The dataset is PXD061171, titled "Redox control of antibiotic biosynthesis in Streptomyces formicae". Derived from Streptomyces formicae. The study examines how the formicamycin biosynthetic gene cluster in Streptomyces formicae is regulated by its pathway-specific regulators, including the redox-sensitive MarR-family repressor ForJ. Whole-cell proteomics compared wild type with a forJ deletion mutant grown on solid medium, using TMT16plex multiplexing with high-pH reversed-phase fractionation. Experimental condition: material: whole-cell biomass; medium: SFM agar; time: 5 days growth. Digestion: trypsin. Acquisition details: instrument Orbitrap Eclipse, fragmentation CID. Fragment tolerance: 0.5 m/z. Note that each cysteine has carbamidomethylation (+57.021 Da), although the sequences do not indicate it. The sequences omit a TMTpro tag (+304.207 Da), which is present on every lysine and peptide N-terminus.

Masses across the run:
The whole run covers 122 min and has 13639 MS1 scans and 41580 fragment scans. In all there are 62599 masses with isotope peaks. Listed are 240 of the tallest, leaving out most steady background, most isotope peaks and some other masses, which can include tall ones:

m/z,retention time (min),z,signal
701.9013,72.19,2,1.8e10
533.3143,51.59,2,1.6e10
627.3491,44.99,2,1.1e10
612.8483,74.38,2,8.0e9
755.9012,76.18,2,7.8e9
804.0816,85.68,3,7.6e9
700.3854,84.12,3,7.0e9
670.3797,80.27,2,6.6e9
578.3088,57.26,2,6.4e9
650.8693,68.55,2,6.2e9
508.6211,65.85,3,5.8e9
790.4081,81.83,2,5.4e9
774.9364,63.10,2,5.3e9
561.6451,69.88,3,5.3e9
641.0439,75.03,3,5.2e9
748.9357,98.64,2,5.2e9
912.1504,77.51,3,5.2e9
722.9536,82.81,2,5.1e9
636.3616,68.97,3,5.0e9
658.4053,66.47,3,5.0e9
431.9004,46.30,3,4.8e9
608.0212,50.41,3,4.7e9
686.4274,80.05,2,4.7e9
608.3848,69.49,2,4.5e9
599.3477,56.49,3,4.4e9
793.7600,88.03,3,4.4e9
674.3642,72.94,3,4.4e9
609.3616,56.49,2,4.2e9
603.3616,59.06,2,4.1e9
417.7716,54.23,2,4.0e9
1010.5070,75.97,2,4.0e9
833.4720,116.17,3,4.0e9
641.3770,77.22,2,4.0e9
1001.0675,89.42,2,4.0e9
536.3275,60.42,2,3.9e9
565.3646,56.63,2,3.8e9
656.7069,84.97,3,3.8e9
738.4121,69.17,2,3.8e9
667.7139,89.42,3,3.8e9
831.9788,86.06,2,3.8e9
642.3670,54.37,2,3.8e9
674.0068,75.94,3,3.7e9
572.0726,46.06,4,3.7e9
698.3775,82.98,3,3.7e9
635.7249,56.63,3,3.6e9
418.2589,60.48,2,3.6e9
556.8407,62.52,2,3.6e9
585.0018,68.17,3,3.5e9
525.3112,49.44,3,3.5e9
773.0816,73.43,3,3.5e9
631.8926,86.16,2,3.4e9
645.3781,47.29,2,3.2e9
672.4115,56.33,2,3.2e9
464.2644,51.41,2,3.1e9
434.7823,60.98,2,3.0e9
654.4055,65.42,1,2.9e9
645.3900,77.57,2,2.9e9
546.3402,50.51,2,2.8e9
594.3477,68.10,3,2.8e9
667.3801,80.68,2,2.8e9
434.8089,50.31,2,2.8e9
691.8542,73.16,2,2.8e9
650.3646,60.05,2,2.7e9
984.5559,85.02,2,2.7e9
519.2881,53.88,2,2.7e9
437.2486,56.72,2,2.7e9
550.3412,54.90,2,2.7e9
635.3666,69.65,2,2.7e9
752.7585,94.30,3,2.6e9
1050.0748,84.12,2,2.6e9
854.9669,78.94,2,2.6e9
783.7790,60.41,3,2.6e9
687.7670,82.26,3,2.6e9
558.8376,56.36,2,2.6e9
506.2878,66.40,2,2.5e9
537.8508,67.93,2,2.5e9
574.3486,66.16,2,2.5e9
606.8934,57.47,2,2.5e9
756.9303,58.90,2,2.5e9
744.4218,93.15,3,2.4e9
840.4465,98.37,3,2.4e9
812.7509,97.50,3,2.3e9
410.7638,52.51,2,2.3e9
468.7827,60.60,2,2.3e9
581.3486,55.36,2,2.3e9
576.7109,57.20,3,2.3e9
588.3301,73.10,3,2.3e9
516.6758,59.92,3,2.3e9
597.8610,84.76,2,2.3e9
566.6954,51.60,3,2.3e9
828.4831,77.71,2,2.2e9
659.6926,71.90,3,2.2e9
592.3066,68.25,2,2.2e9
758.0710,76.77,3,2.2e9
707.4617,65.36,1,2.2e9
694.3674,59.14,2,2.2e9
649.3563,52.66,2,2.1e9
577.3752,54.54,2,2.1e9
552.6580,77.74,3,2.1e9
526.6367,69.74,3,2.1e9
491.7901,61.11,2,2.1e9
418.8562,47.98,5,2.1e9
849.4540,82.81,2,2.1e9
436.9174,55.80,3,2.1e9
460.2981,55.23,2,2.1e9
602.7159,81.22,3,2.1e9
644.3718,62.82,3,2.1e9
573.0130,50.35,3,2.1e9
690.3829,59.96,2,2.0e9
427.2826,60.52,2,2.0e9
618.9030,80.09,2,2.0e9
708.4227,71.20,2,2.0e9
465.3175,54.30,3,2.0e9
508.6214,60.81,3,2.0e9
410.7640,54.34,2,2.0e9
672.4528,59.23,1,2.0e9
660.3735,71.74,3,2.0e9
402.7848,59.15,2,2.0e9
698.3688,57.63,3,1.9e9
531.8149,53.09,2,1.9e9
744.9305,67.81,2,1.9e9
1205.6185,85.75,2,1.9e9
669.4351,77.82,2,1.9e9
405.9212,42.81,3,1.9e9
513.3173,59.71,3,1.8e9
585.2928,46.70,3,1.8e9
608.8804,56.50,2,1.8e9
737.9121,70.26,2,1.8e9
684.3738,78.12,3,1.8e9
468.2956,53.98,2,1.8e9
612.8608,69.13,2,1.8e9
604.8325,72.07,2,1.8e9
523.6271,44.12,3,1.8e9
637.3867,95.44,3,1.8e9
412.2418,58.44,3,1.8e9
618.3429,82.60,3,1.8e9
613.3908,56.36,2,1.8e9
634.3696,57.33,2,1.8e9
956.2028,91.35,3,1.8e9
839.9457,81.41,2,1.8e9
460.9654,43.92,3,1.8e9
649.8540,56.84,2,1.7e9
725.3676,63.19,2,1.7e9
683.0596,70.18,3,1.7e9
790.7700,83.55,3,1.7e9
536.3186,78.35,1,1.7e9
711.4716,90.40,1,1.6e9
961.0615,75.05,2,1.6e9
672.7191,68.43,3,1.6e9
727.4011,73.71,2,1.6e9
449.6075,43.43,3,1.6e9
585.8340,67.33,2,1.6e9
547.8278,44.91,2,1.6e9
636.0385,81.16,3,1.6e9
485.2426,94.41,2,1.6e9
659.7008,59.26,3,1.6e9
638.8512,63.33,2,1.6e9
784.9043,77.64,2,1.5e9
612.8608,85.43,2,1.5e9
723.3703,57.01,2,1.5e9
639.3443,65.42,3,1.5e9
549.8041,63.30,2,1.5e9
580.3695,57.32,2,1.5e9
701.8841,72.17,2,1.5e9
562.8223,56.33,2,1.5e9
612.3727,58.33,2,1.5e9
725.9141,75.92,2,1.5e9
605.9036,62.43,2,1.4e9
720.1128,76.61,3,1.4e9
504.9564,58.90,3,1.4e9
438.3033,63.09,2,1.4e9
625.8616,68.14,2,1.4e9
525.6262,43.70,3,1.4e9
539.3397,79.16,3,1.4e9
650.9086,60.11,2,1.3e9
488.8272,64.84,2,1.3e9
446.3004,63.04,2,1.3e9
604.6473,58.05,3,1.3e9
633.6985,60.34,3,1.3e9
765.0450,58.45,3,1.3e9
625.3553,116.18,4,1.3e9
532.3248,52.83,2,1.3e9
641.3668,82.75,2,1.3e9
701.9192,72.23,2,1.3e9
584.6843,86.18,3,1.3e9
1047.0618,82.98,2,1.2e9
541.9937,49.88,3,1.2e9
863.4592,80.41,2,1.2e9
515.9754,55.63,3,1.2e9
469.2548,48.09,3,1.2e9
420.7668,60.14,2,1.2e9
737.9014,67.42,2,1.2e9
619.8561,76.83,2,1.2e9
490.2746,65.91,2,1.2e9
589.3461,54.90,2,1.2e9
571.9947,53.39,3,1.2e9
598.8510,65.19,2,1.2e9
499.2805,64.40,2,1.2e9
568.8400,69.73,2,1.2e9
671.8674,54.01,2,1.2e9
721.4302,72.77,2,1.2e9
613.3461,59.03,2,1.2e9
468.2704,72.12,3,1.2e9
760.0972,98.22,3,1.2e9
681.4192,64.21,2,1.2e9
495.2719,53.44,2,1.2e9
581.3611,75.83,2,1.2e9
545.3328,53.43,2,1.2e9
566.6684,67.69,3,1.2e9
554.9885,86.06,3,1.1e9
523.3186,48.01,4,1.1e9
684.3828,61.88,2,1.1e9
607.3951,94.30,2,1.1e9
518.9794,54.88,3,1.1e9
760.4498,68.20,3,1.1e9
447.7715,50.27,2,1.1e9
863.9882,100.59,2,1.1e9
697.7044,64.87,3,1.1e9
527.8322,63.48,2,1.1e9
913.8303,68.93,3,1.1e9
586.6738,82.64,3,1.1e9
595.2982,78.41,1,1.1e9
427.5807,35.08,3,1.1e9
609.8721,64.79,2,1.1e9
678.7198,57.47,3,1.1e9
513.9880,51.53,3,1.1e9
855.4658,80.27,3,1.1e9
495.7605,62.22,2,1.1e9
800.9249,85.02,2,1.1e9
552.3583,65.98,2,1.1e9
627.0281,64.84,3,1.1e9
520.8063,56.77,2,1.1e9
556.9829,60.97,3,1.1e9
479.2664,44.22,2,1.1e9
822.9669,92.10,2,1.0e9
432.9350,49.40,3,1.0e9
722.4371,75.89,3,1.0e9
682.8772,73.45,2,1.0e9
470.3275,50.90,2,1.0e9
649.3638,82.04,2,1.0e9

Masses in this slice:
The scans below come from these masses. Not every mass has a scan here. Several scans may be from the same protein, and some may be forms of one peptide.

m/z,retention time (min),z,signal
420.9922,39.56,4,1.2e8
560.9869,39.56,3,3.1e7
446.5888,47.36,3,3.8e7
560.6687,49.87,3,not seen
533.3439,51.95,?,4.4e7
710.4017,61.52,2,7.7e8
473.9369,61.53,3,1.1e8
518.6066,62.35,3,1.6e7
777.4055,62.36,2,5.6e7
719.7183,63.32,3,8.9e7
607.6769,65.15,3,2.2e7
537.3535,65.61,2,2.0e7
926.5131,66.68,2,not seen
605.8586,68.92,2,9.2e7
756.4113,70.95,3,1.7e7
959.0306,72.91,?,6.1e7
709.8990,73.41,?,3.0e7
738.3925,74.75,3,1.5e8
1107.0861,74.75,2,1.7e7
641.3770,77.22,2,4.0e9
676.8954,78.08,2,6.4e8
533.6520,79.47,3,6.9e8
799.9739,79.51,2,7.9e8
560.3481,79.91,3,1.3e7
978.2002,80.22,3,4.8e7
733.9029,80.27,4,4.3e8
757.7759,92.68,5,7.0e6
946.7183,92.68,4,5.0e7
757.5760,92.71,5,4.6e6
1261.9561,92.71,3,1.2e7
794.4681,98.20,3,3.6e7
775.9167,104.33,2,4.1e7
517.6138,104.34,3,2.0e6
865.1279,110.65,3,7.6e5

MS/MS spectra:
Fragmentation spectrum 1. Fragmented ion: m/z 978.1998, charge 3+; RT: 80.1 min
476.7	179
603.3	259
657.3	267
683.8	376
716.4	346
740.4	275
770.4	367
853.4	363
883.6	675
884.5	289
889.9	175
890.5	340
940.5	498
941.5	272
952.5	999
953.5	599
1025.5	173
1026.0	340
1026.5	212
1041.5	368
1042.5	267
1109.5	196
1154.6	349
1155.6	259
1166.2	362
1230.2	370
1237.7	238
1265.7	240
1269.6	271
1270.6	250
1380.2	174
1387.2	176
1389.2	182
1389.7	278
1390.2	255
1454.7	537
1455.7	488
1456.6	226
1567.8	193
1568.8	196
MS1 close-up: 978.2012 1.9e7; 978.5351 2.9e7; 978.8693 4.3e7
Top candidate: TGGHLLSPGIQLGQDLTSHLQATQR (0.99)
From: TolB protein (KY5_0227c, A0A291Q171)
Peak labels: 603.3 -> y5, 716.4 -> y6, 853.4 -> y7, 940.5 -> y8, 1041.5 -> y9, 1154.6 -> y10, 1269.6 -> y11, 1454.7 -> y13, 1567.8 -> y14, 1026.0 -> y19(2+), 657.3 -> b4, 770.4 -> b5, 883.6 -> b6, 1237.7 -> b10, 683.8 -> b11(2+), 740.4 -> b12(2+), 890.5 -> b15(2+), 1109.5 -> b19(2+), 1230.2 -> b21(2+), 1265.7 -> b22(2+), 1380.2 -> b24(2+), 952.5 -> b7-H2O, 884.5 -> b6 iso1, 941.5 -> y8 iso1, 953.5 -> b7-H2O iso1, 1042.5 -> y9 iso1, 1155.6 -> y10 iso1, 1270.6 -> y11 iso1, 1455.7 -> y13 iso1, 1568.8 -> y14 iso1

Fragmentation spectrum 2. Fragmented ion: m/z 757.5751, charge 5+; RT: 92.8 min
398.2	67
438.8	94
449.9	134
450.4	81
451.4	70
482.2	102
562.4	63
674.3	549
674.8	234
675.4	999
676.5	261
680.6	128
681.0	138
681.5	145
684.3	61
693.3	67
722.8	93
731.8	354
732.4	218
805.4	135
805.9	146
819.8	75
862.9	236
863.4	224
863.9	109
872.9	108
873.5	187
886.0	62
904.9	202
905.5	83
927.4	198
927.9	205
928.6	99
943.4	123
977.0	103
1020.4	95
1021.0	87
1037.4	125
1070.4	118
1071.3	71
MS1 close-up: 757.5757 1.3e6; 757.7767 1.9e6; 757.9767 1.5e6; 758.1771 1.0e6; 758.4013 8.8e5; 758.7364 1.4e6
Top candidate: VTGLPGQDGPFQDGAWEDFDPTWSPDGKR (0.90)
From: TolB protein (KY5_0227c, A0A291Q171)
Peak labels: 438.8 -> y5(2+), 482.2 -> y6(2+), 674.3 -> y9(2+), 731.8 -> y10(2+), 862.9 -> y12(2+), 927.4 -> y13(2+), 1020.4 -> y14(2+), 681.0 -> y14(3+), 886.0 -> y20(3+), 904.9 -> y21(3+), 943.4 -> y22(3+), 1037.4 -> y25(3+), 562.4 -> b3, 675.4 -> b4, 872.9 -> b15(2+), 676.5 -> b4 iso1

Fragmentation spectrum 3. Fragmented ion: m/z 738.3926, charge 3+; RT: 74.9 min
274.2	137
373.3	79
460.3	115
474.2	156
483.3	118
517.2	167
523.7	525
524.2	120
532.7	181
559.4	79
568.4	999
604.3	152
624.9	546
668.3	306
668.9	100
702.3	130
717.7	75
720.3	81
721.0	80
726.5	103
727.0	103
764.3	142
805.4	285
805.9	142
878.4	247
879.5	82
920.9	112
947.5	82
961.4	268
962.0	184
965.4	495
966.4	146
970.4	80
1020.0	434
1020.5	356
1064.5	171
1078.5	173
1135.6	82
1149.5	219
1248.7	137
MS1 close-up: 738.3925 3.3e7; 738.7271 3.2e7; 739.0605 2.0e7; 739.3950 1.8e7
Top candidate: AVNFAGTVALSNCSGSVVR (0.99)
From: Serine protease (KY5_5120, A0A291QF06)
Peak labels: 274.2 -> y2, 373.3 -> y3, 460.3 -> y4, 517.2 -> y5, 604.3 -> y6, 764.3 -> y7, 878.4 -> y8, 965.4 -> y9, 1078.5 -> y10, 1149.5 -> y11, 1064.5 -> b8, 1135.6 -> b9, 568.4 -> b9(2+), 668.3 -> b11(2+), 805.4 -> b13(2+), 920.9 -> b16(2+), 970.4 -> b17(2+), 1020.0 -> b18(2+), 947.5 -> b7-H2O, 559.4 -> b9-H2O(2+), 961.4 -> b17-H2O(2+), 483.3 -> y9(2+) or b7(2+), 624.9 -> y12(2+) or b10(2+), 1248.7 -> b10 or y12, 879.5 -> y8 iso1, 966.4 -> y9 iso1

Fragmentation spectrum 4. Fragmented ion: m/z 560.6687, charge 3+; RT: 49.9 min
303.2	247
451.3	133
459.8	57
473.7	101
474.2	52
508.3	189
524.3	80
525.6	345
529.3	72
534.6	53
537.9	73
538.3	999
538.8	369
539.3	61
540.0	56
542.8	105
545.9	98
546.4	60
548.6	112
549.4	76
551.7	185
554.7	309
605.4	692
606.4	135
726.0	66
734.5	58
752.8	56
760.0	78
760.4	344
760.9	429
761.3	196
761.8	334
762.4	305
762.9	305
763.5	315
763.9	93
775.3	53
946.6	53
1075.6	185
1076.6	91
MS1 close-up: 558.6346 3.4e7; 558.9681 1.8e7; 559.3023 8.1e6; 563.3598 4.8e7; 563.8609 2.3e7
Top candidate: RDLGTVEPGK (0.75) or another sequence or form (0.25)
From: TolB protein (KY5_0227c, A0A291Q171), if the peptide is right
Peak labels: 451.3 -> y1, 508.3 -> y2, 605.4 -> y3, 303.2 -> y3(2+), 734.5 -> y4, 946.6 -> b6, 473.7 -> b6(2+), 1075.6 -> b7, 538.3 -> b7(2+), 529.3 -> b7-H2O(2+), 554.7 -> p-H2O(3+), 606.4 -> y3 iso1, 1076.6 -> b7 iso1

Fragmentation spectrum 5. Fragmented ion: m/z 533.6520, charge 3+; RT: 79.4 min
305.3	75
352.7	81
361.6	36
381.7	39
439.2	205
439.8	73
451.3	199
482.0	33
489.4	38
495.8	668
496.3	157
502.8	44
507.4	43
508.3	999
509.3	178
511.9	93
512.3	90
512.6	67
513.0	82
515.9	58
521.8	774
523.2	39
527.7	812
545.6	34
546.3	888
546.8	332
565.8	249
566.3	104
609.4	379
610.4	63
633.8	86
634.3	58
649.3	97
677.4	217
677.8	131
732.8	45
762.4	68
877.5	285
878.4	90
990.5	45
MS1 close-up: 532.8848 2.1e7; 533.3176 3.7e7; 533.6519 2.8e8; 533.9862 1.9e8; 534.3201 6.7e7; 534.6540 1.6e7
Top candidate: LACLDLTGK (0.99)
From: TolB protein (KY5_0227c, A0A291Q171)
Peak labels: 451.3 -> y1, 508.3 -> y2, 609.4 -> y3, 305.3 -> y3(2+), 361.6 -> y4(2+), 489.4 -> b2, 649.3 -> b3, 762.4 -> b4, 381.7 -> b4(2+), 877.5 -> b5, 439.2 -> b5(2+), 990.5 -> b6, 495.8 -> b6(2+), 546.3 -> b7(2+), 352.7 -> y4-H2O(2+), 565.8 -> b8-H2O(2+), 527.7 -> p-H2O(3+), 509.3 -> y2 iso1, 610.4 -> y3 iso1, 878.4 -> b5 iso1

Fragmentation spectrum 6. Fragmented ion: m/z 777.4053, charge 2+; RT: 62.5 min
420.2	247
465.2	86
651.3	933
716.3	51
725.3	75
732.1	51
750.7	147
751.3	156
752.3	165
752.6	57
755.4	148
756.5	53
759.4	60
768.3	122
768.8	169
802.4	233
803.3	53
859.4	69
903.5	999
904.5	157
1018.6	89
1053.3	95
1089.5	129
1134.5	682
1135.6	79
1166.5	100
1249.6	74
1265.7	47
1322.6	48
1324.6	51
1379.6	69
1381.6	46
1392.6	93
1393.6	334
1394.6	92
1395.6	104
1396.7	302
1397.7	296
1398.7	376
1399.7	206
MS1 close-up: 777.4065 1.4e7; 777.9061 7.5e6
Top candidate: CADTPGFIVNR (0.99)
From: 3-hydroxyacyl-CoA dehydrogenase PaaC (KY5_4117, A0A291QCF9)
Peak labels: 802.4 -> y7, 903.5 -> y8, 1018.6 -> y9, 1089.5 -> y10, 465.2 -> b1, 651.3 -> b3, 752.3 -> b4, 1053.3 -> b7, 1166.5 -> b8, 1265.7 -> b9, 1379.6 -> b10, 768.3 -> p-H2O(2+), 803.3 -> y7 iso1, 904.5 -> y8 iso1

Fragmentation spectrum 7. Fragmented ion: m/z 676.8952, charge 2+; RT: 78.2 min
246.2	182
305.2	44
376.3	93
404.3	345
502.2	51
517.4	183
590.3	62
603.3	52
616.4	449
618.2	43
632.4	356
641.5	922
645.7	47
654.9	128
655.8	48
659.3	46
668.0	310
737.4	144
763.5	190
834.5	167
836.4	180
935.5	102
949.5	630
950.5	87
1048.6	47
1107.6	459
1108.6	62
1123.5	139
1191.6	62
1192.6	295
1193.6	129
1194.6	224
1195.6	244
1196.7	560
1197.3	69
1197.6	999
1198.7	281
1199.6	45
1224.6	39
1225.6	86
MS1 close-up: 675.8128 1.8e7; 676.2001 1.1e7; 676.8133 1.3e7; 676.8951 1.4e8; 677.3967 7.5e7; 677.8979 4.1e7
Top candidate: VLVFATGDRA (0.99)
From: Large ribosomal subunit protein uL1 (rplA, A0A291QDL4)
Peak labels: 246.2 -> y2, 590.3 -> y6, 737.4 -> y7, 836.4 -> y8, 949.5 -> y9, 404.3 -> b1, 517.4 -> b2, 616.4 -> b3, 763.5 -> b4, 834.5 -> b5, 935.5 -> b6, 1107.6 -> b8, 632.4 -> b9(2+), 502.2 -> y5-NH3, 376.3 -> a1, 668.0 -> p-H2O(2+), 950.5 -> y9 iso1, 1108.6 -> b8 iso1

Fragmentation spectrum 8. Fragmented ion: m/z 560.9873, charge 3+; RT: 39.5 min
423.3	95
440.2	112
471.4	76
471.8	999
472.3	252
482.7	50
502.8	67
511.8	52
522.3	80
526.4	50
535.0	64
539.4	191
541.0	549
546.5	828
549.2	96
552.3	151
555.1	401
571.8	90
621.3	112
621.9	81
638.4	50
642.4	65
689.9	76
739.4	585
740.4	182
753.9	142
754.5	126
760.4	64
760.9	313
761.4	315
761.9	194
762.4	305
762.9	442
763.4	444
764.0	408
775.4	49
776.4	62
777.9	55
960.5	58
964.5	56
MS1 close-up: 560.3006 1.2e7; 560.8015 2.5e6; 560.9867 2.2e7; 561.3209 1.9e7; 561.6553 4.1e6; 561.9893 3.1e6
Top candidate: RPTPADTVVHAGR (0.99)
From: TolB protein (KY5_0227c, A0A291Q171)
Peak labels: 440.2 -> y4, 539.4 -> y5, 638.4 -> y6, 739.4 -> y7, 511.8 -> y10(2+), 471.8 -> b6(2+), 571.8 -> b8(2+), 689.9 -> b10(2+), 753.9 -> b12(2+), 423.3 -> y4-NH3, 642.4 -> b3-NH3, 621.3 -> b9(2+) or y6-NH3, 555.1 -> p-H2O(3+), 740.4 -> y7 iso1

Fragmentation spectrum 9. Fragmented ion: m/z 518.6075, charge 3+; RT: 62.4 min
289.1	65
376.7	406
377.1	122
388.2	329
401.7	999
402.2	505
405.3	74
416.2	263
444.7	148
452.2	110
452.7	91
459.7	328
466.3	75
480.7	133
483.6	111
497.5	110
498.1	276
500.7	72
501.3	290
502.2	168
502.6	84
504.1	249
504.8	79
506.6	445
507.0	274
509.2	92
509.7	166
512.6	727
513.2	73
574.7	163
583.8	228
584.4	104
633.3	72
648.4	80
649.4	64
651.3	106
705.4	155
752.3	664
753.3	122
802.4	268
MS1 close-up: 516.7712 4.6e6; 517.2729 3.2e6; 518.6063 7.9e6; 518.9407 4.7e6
The same neutral mass as scan 6, in a different charge state and at about the same time. Shared peaks include scan 6's b3, b4 and y7.
Top candidate: CADTPGFIVNR (0.99)
From: 3-hydroxyacyl-CoA dehydrogenase PaaC (KY5_4117, A0A291QCF9)
Peak labels: 289.1 -> y2, 388.2 -> y3, 501.3 -> y4, 648.4 -> y5, 705.4 -> y6, 802.4 -> y7, 401.7 -> y7(2+), 452.2 -> y8(2+), 509.7 -> y9(2+), 651.3 -> b3, 752.3 -> b4, 376.7 -> b4(2+), 583.8 -> b8(2+), 500.7 -> y9-H2O(2+), 416.2 -> b5-H2O(2+), 444.7 -> b6-H2O(2+), 512.6 -> p-H2O(3+), 753.3 -> b4 iso1

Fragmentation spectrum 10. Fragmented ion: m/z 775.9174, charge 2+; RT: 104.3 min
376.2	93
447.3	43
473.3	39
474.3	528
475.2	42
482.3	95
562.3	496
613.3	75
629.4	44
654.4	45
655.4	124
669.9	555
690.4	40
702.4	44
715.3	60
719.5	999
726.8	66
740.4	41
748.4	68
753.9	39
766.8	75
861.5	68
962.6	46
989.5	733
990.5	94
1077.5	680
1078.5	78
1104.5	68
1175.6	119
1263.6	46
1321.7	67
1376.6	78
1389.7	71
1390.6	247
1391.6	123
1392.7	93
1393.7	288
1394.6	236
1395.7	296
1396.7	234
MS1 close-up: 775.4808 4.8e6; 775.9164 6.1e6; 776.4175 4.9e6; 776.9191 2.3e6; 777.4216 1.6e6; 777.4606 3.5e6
Top candidate: AADWLTDWLR (0.99)
From: ATPase component of ABC transporter (KY5_0005c, A0A291QNM4)
Peak labels: 474.3 -> y3, 690.4 -> y5, 989.5 -> y7, 1104.5 -> y8, 1175.6 -> y9, 376.2 -> b1, 447.3 -> b2, 562.3 -> b3, 748.4 -> b4, 861.5 -> b5, 962.6 -> b6, 1077.5 -> b7, 1263.6 -> b8, 1376.6 -> b9, 766.8 -> p-H2O(2+), 475.2 -> y3 iso1, 990.5 -> y7 iso1, 1078.5 -> b7 iso1

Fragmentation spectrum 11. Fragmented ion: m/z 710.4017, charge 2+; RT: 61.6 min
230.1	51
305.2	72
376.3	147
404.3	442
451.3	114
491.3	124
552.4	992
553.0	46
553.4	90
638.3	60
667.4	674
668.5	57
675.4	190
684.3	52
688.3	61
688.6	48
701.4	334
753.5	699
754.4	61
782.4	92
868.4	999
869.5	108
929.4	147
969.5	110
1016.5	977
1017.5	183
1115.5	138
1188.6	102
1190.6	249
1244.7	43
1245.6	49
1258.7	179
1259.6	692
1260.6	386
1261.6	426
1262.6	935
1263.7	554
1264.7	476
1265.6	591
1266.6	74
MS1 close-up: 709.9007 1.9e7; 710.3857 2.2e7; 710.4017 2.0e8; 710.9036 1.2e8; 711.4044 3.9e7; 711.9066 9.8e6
Top candidate: VSFDDTK (0.99)
From: Large ribosomal subunit protein uL1 (rplA, A0A291QDL4)
Peak labels: 451.3 -> y1, 552.4 -> y2, 667.4 -> y3, 782.4 -> y4, 929.4 -> y5, 1016.5 -> y6, 404.3 -> b1, 491.3 -> b2, 638.3 -> b3, 753.5 -> b4, 868.4 -> b5, 969.5 -> b6, 376.3 -> a1, 701.4 -> p-H2O(2+), 668.5 -> y3 iso1, 754.4 -> b4 iso1, 869.5 -> b5 iso1, 1017.5 -> y6 iso1

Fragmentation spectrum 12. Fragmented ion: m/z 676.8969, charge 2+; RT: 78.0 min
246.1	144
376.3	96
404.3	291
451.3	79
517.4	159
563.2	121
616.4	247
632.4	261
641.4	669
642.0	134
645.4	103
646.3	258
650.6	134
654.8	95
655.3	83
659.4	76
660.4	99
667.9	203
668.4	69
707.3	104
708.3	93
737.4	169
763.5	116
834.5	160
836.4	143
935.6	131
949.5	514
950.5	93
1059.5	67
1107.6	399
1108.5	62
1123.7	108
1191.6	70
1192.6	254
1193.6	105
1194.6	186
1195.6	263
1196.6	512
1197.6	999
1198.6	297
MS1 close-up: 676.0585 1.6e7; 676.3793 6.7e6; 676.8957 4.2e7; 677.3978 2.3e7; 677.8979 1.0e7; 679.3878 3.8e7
Same precursor as scan 7 and at about the same time. Shared peaks include scan 7's b5, b6, b8, b9(2+), y2, y7, y8 and y9.
Top candidate: VLVFATGDRA (0.99)
From: Large ribosomal subunit protein uL1 (rplA, A0A291QDL4)
Peak labels: 246.1 -> y2, 737.4 -> y7, 836.4 -> y8, 949.5 -> y9, 404.3 -> b1, 517.4 -> b2, 616.4 -> b3, 763.5 -> b4, 834.5 -> b5, 935.6 -> b6, 1107.6 -> b8, 632.4 -> b9(2+), 376.3 -> a1, 667.9 -> p-H2O(2+), 950.5 -> y9 iso1, 1108.5 -> b8 iso1

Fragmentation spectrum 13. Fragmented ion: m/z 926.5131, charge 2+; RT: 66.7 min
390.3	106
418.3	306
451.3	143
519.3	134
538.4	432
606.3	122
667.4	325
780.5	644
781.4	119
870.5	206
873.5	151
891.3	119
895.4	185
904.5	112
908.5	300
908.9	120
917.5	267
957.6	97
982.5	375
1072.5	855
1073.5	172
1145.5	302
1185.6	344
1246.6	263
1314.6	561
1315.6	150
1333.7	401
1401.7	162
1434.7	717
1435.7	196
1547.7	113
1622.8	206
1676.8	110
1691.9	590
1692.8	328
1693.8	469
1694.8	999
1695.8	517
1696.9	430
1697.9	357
Top candidate: LTSTYSDIESK (0.99)
From: Serine protease (KY5_5120, A0A291QF06)
Peak labels: 451.3 -> y1, 538.4 -> y2, 667.4 -> y3, 780.5 -> y4, 895.4 -> y5, 982.5 -> y6, 1145.5 -> y7, 1246.6 -> y8, 1333.7 -> y9, 1434.7 -> y10, 418.3 -> b1, 519.3 -> b2, 606.3 -> b3, 870.5 -> b5, 957.6 -> b6, 1072.5 -> b7, 1185.6 -> b8, 1314.6 -> b9, 1401.7 -> b10, 390.3 -> a1, 917.5 -> p-H2O(2+), 781.4 -> y4 iso1, 1073.5 -> b7 iso1, 1435.7 -> y10 iso1

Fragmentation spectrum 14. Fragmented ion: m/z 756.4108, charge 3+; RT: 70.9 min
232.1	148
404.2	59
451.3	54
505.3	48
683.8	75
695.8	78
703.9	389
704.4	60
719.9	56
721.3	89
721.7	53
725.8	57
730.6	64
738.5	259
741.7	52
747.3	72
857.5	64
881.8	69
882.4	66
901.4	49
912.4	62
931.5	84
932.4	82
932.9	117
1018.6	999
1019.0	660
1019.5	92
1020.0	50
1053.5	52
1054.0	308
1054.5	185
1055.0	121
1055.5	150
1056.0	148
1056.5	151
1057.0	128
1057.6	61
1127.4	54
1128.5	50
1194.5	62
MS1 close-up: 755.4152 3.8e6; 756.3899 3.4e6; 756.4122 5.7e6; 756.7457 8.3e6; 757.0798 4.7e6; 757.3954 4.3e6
Top candidate: VTPLGGGGLPGRPSWSPDGR (0.90)
From: TolB protein (KY5_0227c, A0A291Q171)
Peak labels: 232.1 -> y2, 901.4 -> y8, 451.3 -> y8(2+), 719.9 -> y14(2+), 881.8 -> y18(2+), 932.9 -> y19(2+), 404.2 -> b1, 505.3 -> b2, 1056.5 -> b9, 683.8 -> b12(2+), 912.4 -> b16(2+), 1018.6 -> b18(2+), 1194.5 -> y11-NH3

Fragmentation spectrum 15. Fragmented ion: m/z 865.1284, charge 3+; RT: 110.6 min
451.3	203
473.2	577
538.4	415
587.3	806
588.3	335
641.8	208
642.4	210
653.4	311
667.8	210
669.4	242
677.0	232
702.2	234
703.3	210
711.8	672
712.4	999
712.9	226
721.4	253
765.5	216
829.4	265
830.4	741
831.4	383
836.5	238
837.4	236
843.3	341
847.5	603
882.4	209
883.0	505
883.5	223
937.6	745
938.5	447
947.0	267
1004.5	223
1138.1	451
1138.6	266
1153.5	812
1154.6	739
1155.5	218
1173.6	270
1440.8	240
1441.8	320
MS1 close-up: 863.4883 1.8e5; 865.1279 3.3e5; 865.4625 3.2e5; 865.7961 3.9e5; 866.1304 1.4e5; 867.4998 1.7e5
Top candidate: FSLIATPFTSAPLIGADPGLADD (0.90)
From: TolB protein (KY5_0227c, A0A291Q171)
Peak labels: 587.3 -> y6, 702.2 -> y7, 830.4 -> y9, 1153.5 -> y12, 765.5 -> b4, 836.5 -> b5, 937.6 -> b6, 1440.8 -> b11, 721.4 -> b11(2+), 883.0 -> b14(2+), 947.0 -> b16(2+), 1004.5 -> b17(2+), 1138.1 -> b20(2+), 1173.6 -> b21(2+), 711.8 -> b11-H2O(2+), 588.3 -> y6 iso1, 831.4 -> y9 iso1, 938.5 -> b6 iso1, 1154.6 -> y12 iso1

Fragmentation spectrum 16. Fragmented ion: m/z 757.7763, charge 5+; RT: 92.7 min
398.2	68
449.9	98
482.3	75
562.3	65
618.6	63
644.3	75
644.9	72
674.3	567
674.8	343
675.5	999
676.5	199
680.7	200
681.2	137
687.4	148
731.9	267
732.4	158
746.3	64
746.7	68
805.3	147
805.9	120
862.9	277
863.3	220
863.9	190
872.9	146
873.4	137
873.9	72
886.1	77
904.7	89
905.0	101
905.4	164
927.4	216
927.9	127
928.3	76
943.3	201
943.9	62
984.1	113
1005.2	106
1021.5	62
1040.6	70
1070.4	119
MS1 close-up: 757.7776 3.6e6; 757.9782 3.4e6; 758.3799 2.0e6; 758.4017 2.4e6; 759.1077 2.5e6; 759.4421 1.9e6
Top candidate: VTGLPGQDGPFQDGAWEDFDPTWSPDGKR at M+1 (0.90)
From: TolB protein (KY5_0227c, A0A291Q171)
Peak labels: 482.3 -> y6(2+), 674.3 -> y9(2+), 731.9 -> y10(2+), 805.3 -> y11(2+), 862.9 -> y12(2+), 927.4 -> y13(2+), 680.7 -> y14(3+), 905.0 -> y21(3+), 943.3 -> y22(3+), 562.3 -> b3, 675.5 -> b4, 872.9 -> b15(2+), 1021.5 -> b17-H2O(2+), 676.5 -> b4 iso1

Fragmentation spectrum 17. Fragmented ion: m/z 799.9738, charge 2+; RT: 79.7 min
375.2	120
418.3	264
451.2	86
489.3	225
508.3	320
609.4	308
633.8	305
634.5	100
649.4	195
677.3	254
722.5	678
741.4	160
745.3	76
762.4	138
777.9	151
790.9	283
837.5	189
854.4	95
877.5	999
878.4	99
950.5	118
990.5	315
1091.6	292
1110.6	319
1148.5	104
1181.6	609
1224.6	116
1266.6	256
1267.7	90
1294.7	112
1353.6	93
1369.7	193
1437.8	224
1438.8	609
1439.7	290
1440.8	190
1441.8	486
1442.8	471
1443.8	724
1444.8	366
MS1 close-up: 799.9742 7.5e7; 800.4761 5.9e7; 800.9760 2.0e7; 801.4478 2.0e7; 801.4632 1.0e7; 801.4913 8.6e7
Same neutral mass as scan 5, in a different charge state and at about the same time. Recurring here: that scan's b2, b3, b4, b5, b6, y1, y2 and y3.
Top candidate: LACLDLTGK (0.99)
From: TolB protein (KY5_0227c, A0A291Q171)
Peak labels: 451.2 -> y1, 508.3 -> y2, 609.4 -> y3, 722.5 -> y4, 837.5 -> y5, 950.5 -> y6, 1110.6 -> y7, 1181.6 -> y8, 418.3 -> b1, 489.3 -> b2, 649.4 -> b3, 762.4 -> b4, 877.5 -> b5, 990.5 -> b6, 1091.6 -> b7, 1148.5 -> b8, 745.3 -> b4-NH3, 790.9 -> p-H2O(2+), 878.4 -> b5 iso1

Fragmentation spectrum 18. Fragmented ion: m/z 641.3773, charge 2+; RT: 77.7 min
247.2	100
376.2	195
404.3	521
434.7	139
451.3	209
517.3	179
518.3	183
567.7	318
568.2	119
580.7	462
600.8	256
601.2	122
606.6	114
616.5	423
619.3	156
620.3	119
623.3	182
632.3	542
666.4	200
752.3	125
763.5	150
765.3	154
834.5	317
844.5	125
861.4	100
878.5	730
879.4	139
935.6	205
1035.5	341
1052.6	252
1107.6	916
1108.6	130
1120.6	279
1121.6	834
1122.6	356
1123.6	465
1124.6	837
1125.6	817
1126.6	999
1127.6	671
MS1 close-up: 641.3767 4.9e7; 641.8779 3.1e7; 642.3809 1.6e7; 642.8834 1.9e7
Relative to scan 7, this peptide measures about 71.04 Da lighter. Shared peaks include that scan's b1, b2, b3, b4, b5, b6 and b8. Moved by the same mass: scan 7's y7 to 666.4 (y6 here), y8 to 765.3 (y7 here), y9 to 878.5 (y8 here).
Top candidate: VLVFATGDR (0.99)
From: Large ribosomal subunit protein uL1 (rplA, A0A291QDL4)
Peak labels: 666.4 -> y6, 765.3 -> y7, 878.5 -> y8, 404.3 -> b1, 517.3 -> b2, 616.5 -> b3, 763.5 -> b4, 834.5 -> b5, 935.6 -> b6, 1107.6 -> b8, 861.4 -> y8-NH3, 376.2 -> a1, 632.3 -> p-H2O(2+), 879.4 -> y8 iso1, 1108.6 -> b8 iso1

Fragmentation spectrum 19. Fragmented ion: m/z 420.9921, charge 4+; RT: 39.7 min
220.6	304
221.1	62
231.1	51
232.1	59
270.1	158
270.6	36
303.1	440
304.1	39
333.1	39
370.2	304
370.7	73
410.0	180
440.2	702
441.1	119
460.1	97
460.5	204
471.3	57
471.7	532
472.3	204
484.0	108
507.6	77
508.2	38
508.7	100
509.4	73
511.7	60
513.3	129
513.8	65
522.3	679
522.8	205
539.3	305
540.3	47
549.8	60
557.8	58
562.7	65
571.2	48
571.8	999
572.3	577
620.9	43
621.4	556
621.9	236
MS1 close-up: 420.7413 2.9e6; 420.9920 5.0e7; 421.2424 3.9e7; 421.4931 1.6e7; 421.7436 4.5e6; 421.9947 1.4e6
Same neutral mass as scan 8, at another charge and at about the same time. Shared peaks include scan 8's b6(2+), b8(2+), y4, y5 and y10(2+).
Top candidate: RPTPADTVVHAGR (0.99)
From: TolB protein (KY5_0227c, A0A291Q171)
Peak labels: 232.1 -> y2, 303.1 -> y3, 440.2 -> y4, 220.6 -> y4(2+), 539.3 -> y5, 270.1 -> y5(2+), 370.2 -> y7(2+), 511.7 -> y10(2+), 471.7 -> b6(2+), 522.3 -> b7(2+), 571.8 -> b8(2+), 621.4 -> b9(2+), 460.5 -> b10(3+), 484.0 -> b11(3+), 513.3 -> b7-H2O(2+), 441.1 -> y4 iso1

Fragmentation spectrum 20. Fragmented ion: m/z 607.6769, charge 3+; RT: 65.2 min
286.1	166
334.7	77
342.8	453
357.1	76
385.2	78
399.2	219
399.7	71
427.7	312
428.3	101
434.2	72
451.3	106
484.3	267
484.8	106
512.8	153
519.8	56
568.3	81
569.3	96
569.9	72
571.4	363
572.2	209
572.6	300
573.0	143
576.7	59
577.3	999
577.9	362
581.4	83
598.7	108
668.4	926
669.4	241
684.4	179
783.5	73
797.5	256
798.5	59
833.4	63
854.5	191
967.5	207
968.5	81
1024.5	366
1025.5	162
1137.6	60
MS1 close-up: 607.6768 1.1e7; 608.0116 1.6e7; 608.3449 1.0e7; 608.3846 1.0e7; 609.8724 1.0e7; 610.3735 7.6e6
Top candidate: EHLLGPSDPPSLVR (0.99)
From: Putative integral membrane protein (KY5_2710, A0A291Q851)
Peak labels: 571.4 -> y5, 668.4 -> y6, 334.7 -> y6(2+), 783.5 -> y7, 967.5 -> y9, 484.3 -> y9(2+), 1024.5 -> y10, 512.8 -> y10(2+), 1137.6 -> y11, 569.3 -> y11(2+), 434.2 -> b1, 684.4 -> b3, 342.8 -> b3(2+), 797.5 -> b4, 399.2 -> b4(2+), 854.5 -> b5, 427.7 -> b5(2+), 519.8 -> b7(2+), 577.3 -> b8(2+), 568.3 -> b8-H2O(2+), 286.1 -> b2(2+) or y5(2+), 669.4 -> y6 iso1, 798.5 -> b4 iso1, 968.5 -> y9 iso1, 1025.5 -> y10 iso1

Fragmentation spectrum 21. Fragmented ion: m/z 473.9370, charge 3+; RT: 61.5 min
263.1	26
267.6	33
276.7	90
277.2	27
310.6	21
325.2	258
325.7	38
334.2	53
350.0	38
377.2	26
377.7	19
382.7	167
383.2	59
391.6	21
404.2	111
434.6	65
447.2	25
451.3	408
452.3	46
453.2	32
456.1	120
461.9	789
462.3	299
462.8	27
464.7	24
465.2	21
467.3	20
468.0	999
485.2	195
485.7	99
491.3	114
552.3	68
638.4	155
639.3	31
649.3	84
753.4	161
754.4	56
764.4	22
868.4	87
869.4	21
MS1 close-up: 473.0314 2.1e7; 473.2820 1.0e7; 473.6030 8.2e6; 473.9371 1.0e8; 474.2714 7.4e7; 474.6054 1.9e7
The same neutral mass as scan 11, in a different charge state and at about the same time. Shared peaks include that scan's b1, b2, b3, b4, b5, y1 and y2.
Top candidate: VSFDDTK (0.99)
From: Large ribosomal subunit protein uL1 (rplA, A0A291QDL4)
Peak labels: 451.3 -> y1, 552.3 -> y2, 276.7 -> y2(2+), 334.2 -> y3(2+), 391.6 -> y4(2+), 465.2 -> y5(2+), 404.2 -> b1, 491.3 -> b2, 638.4 -> b3, 753.4 -> b4, 377.2 -> b4(2+), 868.4 -> b5, 434.6 -> b5(2+), 485.2 -> b6(2+), 649.3 -> y3-H2O, 764.4 -> y4-H2O, 382.7 -> y4-H2O(2+), 468.0 -> p-H2O(3+), 452.3 -> y1 iso1, 639.3 -> b3 iso1, 754.4 -> b4 iso1, 869.4 -> b5 iso1

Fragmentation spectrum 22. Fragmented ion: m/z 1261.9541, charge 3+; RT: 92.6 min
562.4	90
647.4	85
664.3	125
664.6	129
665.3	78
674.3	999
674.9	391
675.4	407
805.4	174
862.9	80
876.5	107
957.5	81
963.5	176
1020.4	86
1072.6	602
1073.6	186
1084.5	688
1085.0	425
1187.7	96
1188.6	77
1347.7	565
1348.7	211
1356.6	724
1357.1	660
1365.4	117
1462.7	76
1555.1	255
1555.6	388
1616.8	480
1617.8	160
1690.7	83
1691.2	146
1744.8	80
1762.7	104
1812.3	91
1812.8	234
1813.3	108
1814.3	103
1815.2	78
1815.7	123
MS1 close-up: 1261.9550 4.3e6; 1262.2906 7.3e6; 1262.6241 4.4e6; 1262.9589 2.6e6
The same neutral mass as scan 2, at another charge and at about the same time. Shared peaks include that scan's b3, y9(2+), y12(2+) and y14(2+).
Top candidate: VTGLPGQDGPFQDGAWEDFDPTWSPDGKR (0.99)
From: TolB protein (KY5_0227c, A0A291Q171)
Peak labels: 664.6 -> y3, 876.5 -> y5, 963.5 -> y6, 1347.7 -> y9, 674.3 -> y9(2+), 1462.7 -> y10, 805.4 -> y11(2+), 862.9 -> y12(2+), 1020.4 -> y14(2+), 1084.5 -> y16(2+), 1356.6 -> y21(2+), 1555.6 -> y25(2+), 1691.2 -> y28(2+), 562.4 -> b3, 957.5 -> b7, 1072.6 -> b8, 1616.8 -> b13, 1744.8 -> b15, 647.4 -> y3-NH3 or a4, 1073.6 -> b8 iso1, 1348.7 -> y9 iso1, 1617.8 -> b13 iso1

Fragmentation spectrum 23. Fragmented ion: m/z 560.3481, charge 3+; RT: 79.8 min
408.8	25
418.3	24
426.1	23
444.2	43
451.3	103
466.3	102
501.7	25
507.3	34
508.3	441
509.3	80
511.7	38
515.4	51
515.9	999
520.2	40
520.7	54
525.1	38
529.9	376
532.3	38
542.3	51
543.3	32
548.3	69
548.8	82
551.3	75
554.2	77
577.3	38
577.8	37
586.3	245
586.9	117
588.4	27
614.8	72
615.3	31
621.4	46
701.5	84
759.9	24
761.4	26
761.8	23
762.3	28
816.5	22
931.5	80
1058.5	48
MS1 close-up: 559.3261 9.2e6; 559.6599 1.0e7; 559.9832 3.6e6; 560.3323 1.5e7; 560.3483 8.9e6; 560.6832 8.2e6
Top candidate: IGLIGENGLGK (0.99)
From: ATPase component of ABC transporter (KY5_0005c, A0A291QNM4)
Peak labels: 451.3 -> y1, 508.3 -> y2, 621.4 -> y3, 418.3 -> b1, 588.4 -> b3, 701.5 -> b4, 1058.5 -> b8, 529.9 -> b8(2+), 586.3 -> b9(2+), 509.3 -> y2 iso1

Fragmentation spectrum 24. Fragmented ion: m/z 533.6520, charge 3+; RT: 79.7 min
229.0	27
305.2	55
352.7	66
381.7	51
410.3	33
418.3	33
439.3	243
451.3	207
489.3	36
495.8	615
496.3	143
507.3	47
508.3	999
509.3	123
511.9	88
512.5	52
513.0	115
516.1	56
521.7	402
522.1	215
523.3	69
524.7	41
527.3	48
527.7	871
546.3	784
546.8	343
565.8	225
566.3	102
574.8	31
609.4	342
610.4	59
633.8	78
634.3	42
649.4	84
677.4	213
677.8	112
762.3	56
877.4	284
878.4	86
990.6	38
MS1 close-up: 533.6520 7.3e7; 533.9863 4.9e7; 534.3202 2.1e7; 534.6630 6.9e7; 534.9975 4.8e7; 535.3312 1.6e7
The same precursor as scan 5 and at about the same time. Recurring here: that scan's b5(2+), b6, b6(2+), b7(2+), y1, y2, y3 and y3(2+).
Top candidate: LACLDLTGK (0.99)
From: TolB protein (KY5_0227c, A0A291Q171)
Peak labels: 451.3 -> y1, 508.3 -> y2, 609.4 -> y3, 305.2 -> y3(2+), 418.3 -> b1, 489.3 -> b2, 649.4 -> b3, 762.3 -> b4, 381.7 -> b4(2+), 877.4 -> b5, 439.3 -> b5(2+), 990.6 -> b6, 495.8 -> b6(2+), 546.3 -> b7(2+), 574.8 -> b8(2+), 352.7 -> y4-H2O(2+), 410.3 -> y5-H2O(2+), 565.8 -> b8-H2O(2+), 527.7 -> p-H2O(3+), 509.3 -> y2 iso1, 610.4 -> y3 iso1, 878.4 -> b5 iso1

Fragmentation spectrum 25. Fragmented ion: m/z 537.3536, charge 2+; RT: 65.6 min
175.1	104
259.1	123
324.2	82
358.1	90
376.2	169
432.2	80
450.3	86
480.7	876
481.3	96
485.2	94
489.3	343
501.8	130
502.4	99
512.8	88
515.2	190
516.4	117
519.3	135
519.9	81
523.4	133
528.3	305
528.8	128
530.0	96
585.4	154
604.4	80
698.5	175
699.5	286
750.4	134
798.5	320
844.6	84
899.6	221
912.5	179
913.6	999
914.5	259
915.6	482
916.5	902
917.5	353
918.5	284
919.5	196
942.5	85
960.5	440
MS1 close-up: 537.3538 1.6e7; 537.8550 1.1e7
Top candidate: ALPIVTR (0.95)
From: Putative integral membrane protein (KY5_2710, A0A291Q851)
Peak labels: 175.1 -> y1, 585.4 -> y5, 698.5 -> y6, 376.2 -> b1, 489.3 -> b2, 699.5 -> b4, 798.5 -> b5, 899.6 -> b6, 259.1 -> y2-NH3, 358.1 -> y3-NH3, 528.3 -> p-H2O(2+)

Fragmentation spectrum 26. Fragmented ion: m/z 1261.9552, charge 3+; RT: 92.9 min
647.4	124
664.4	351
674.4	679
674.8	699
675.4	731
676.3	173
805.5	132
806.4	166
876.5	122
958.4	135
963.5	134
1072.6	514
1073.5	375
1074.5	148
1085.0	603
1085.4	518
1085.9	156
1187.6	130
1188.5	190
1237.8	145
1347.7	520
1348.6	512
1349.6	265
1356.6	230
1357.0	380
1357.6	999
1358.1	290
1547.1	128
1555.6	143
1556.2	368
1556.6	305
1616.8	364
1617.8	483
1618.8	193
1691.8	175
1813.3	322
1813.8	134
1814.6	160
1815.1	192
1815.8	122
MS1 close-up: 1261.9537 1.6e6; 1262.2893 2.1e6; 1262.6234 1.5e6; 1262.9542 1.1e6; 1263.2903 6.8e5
The same precursor as scan 22 and at about the same time. Recurring here: that scan's y5, y6, y9, y9(2+), y11(2+), y16(2+), y21(2+) and y25(2+).
Top candidate: VTGLPGQDGPFQDGAWEDFDPTWSPDGKR (0.90)
From: TolB protein (KY5_0227c, A0A291Q171)
Peak labels: 664.4 -> y3, 876.5 -> y5, 963.5 -> y6, 1347.7 -> y9, 674.4 -> y9(2+), 805.5 -> y11(2+), 1085.0 -> y16(2+), 1357.0 -> y21(2+), 1555.6 -> y25(2+), 675.4 -> b4, 1072.6 -> b8, 1616.8 -> b13, 647.4 -> y3-NH3 or a4, 676.3 -> b4 iso1, 1073.5 -> b8 iso1, 1348.6 -> y9 iso1

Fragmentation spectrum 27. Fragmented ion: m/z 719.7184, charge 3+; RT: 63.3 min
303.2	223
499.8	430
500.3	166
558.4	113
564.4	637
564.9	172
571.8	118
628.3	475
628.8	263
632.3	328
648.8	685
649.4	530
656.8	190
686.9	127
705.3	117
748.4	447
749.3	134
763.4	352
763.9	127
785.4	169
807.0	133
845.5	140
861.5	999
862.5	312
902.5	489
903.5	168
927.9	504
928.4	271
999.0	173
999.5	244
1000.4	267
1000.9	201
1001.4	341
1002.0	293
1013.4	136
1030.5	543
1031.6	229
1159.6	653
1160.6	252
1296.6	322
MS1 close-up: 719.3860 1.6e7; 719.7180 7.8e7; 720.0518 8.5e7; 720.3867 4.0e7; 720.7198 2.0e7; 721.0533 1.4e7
Top candidate: ALCVIHEQGNVSLEQR (0.99)
From: Inositol transport system sugar-binding protein (KY5_6625, A0A291QJM0)
Peak labels: 303.2 -> y2, 632.3 -> y5, 845.5 -> y7, 902.5 -> y8, 1030.5 -> y9, 1159.6 -> y10, 1296.6 -> y11, 648.8 -> y11(2+), 649.4 -> b3, 748.4 -> b4, 861.5 -> b5, 499.8 -> b6(2+), 564.4 -> b7(2+), 628.3 -> b8(2+), 656.8 -> b9(2+), 763.4 -> b11(2+), 807.0 -> b12(2+), 927.9 -> b14(2+), 1013.4 -> y9-NH3, 749.3 -> b4 iso1, 862.5 -> b5 iso1, 903.5 -> y8 iso1, 1031.6 -> y9 iso1, 1160.6 -> y10 iso1

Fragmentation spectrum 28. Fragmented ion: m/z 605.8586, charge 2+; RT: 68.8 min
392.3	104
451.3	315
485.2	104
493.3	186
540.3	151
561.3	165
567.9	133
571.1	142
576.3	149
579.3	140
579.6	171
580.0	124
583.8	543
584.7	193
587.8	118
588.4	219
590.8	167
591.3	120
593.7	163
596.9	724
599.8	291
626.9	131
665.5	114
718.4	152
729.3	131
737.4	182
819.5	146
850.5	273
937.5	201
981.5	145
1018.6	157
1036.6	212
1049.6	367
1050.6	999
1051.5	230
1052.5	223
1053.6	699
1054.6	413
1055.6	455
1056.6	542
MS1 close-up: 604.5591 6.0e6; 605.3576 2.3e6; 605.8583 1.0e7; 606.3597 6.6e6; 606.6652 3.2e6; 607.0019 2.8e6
Top candidate: STPFLSVR (0.99)
From: Oligopeptide transport system permease protein OppB (KY5_5220c, A0A291QFA4)
Peak labels: 718.4 -> y6, 819.5 -> y7, 392.3 -> b1, 493.3 -> b2, 737.4 -> b4, 850.5 -> b5, 937.5 -> b6, 1036.6 -> b7, 1018.6 -> b7-H2O, 596.9 -> p-H2O(2+)

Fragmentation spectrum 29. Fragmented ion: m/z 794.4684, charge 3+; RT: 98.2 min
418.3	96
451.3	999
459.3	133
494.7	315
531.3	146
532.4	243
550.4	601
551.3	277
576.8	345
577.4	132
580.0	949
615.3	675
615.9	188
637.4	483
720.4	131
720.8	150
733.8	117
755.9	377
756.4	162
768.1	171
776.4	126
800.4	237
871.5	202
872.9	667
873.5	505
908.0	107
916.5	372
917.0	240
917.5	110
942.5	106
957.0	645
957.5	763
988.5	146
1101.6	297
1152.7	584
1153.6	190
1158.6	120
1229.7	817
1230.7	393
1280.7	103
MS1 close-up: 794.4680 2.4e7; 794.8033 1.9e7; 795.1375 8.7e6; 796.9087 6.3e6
Top candidate: DIDAVVALGAPIAAYSVK (0.99)
From: Inositol transport system sugar-binding protein (KY5_6625, A0A291QJM0)
Peak labels: 451.3 -> y1, 550.4 -> y2, 637.4 -> y3, 871.5 -> y5, 942.5 -> y6, 1152.7 -> y8, 576.8 -> y8(2+), 1280.7 -> y10, 459.3 -> b6(2+), 988.5 -> b7, 1101.6 -> b8, 1158.6 -> b9, 580.0 -> b9(2+), 1229.7 -> b10, 615.3 -> b10(2+), 720.8 -> b12(2+), 755.9 -> b13(2+), 872.9 -> b15(2+), 916.5 -> b16(2+), 532.4 -> y2-H2O, 957.0 -> b17-H2O(2+), 800.4 -> y4 or b5-H2O, 908.0 -> b16-H2O(2+) or b16-NH3(2+), 551.3 -> y2 iso1, 1153.6 -> y8 iso1, 1230.7 -> b10 iso1

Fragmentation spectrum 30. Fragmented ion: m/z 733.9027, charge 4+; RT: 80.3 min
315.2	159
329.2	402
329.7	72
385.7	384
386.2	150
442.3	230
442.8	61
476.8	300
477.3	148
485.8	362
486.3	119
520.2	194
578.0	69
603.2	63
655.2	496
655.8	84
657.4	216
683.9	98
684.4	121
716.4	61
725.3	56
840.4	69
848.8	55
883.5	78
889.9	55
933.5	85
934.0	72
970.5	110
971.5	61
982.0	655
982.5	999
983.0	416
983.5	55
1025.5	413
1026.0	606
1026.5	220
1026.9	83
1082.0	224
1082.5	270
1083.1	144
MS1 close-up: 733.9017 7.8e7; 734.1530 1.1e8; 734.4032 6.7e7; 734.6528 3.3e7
Same neutral mass as scan 1, at another charge and at about the same time. The peaks in common include scan 1's b4, b6, y5, y6 and y19(2+).
Top candidate: TGGHLLSPGIQLGQDLTSHLQATQR (0.90)
From: TolB protein (KY5_0227c, A0A291Q171)
Peak labels: 603.2 -> y5, 716.4 -> y6, 578.0 -> y10(2+), 848.8 -> y15(2+), 933.5 -> y17(2+), 982.5 -> y18(2+), 655.2 -> y18(3+), 1026.0 -> y19(2+), 684.4 -> y19(3+), 1082.5 -> y20(2+), 520.2 -> b3, 657.4 -> b4, 329.2 -> b4(2+), 385.7 -> b5(2+), 883.5 -> b6, 442.3 -> b6(2+), 970.5 -> b7, 889.9 -> b15(2+), 485.8 -> b7(2+) or y13(3+), 971.5 -> b7 iso1

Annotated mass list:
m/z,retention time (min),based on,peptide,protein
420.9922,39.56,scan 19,RPTPADTVVHAGR,TolB protein (A0A291Q171)
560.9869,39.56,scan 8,RPTPADTVVHAGR,TolB protein (A0A291Q171)
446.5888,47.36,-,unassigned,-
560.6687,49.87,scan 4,RDLGTVEPGK (uncertain),"TolB protein (A0A291Q171), if the peptide is right"
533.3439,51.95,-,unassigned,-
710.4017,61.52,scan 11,VSFDDTK,rplA
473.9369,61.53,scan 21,VSFDDTK,rplA
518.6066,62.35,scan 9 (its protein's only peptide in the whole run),CADTPGFIVNR,3-hydroxyacyl-CoA dehydrogenase PaaC (A0A291QCF9) (rests on one peptide)
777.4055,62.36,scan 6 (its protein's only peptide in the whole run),CADTPGFIVNR,3-hydroxyacyl-CoA dehydrogenase PaaC (A0A291QCF9) (rests on one peptide)
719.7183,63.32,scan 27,ALCVIHEQGNVSLEQR,Inositol transport system sugar-binding protein (A0A291QJM0)
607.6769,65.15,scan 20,EHLLGPSDPPSLVR,Putative integral membrane protein (A0A291Q851)
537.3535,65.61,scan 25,ALPIVTR,Putative integral membrane protein (A0A291Q851)
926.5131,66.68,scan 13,LTSTYSDIESK,Serine protease (A0A291QF06)
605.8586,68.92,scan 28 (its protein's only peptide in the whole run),STPFLSVR,Oligopeptide transport system permease protein OppB (A0A291QFA4) (rests on one peptide)
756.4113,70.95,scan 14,VTPLGGGGLPGRPSWSPDGR,TolB protein (A0A291Q171)
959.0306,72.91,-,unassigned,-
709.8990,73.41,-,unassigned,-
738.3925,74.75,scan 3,AVNFAGTVALSNCSGSVVR,Serine protease (A0A291QF06)
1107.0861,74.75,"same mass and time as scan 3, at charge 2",AVNFAGTVALSNCSGSVVR,Serine protease (A0A291QF06)
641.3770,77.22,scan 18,VLVFATGDR,rplA
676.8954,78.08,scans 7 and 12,VLVFATGDRA,rplA
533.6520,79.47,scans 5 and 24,LACLDLTGK,TolB protein (A0A291Q171)
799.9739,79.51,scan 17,LACLDLTGK,TolB protein (A0A291Q171)
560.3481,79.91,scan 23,IGLIGENGLGK,ATPase component of ABC transporter (A0A291QNM4)
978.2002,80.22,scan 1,TGGHLLSPGIQLGQDLTSHLQATQR,TolB protein (A0A291Q171)
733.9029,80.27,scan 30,TGGHLLSPGIQLGQDLTSHLQATQR,TolB protein (A0A291Q171)
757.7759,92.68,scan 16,VTGLPGQDGPFQDGAWEDFDPTWSPDGKR at M+1,TolB protein (A0A291Q171)
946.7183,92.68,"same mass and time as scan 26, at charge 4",VTGLPGQDGPFQDGAWEDFDPTWSPDGKR,TolB protein (A0A291Q171)
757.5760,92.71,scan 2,VTGLPGQDGPFQDGAWEDFDPTWSPDGKR,TolB protein (A0A291Q171)
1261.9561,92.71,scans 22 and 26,VTGLPGQDGPFQDGAWEDFDPTWSPDGKR,TolB protein (A0A291Q171)
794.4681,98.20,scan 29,DIDAVVALGAPIAAYSVK,Inositol transport system sugar-binding protein (A0A291QJM0)
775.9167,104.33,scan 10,AADWLTDWLR,ATPase component of ABC transporter (A0A291QNM4)
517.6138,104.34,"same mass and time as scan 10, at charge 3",AADWLTDWLR,ATPase component of ABC transporter (A0A291QNM4)
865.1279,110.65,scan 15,FSLIATPFTSAPLIGADPGLADD,TolB protein (A0A291Q171)

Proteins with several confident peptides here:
- Scans 1, 2, 5, 8, 14, 15, 16, 17, 19, 22, 24, 26 and 30: 6 peptides of TolB protein (KY5_0227c, A0A291Q171). These scans cover residues 182-210, 465-473, 488-507, 638-650, 823-847 and 875-897 of its 1080 residues. Scan 4 may belong here too.
- Scans 3 and 13: 2 peptides of Serine protease (KY5_5120, A0A291QF06). These scans cover residues 37-55 and 127-137 of its 283 residues.
- Scans 7, 11, 12, 18 and 21: 3 peptides of Large ribosomal subunit protein uL1 (rplA, A0A291QDL4). These scans cover residues 74-83 and 177-183 of its 240 residues.
- Scans 10 and 23: 2 peptides of ATPase component of ABC transporter (KY5_0005c, A0A291QNM4). These scans cover residues 51-61 and 225-234 of its 577 residues.
- Scans 20 and 25: 2 peptides of Putative integral membrane protein (KY5_2710, A0A291Q851). These scans cover residues 127-133 and 627-640 of its 698 residues.
- Scans 27 and 29: 2 peptides of Inositol transport system sugar-binding protein (KY5_6625, A0A291QJM0). These scans cover residues 172-187 and 225-242 of its 330 residues.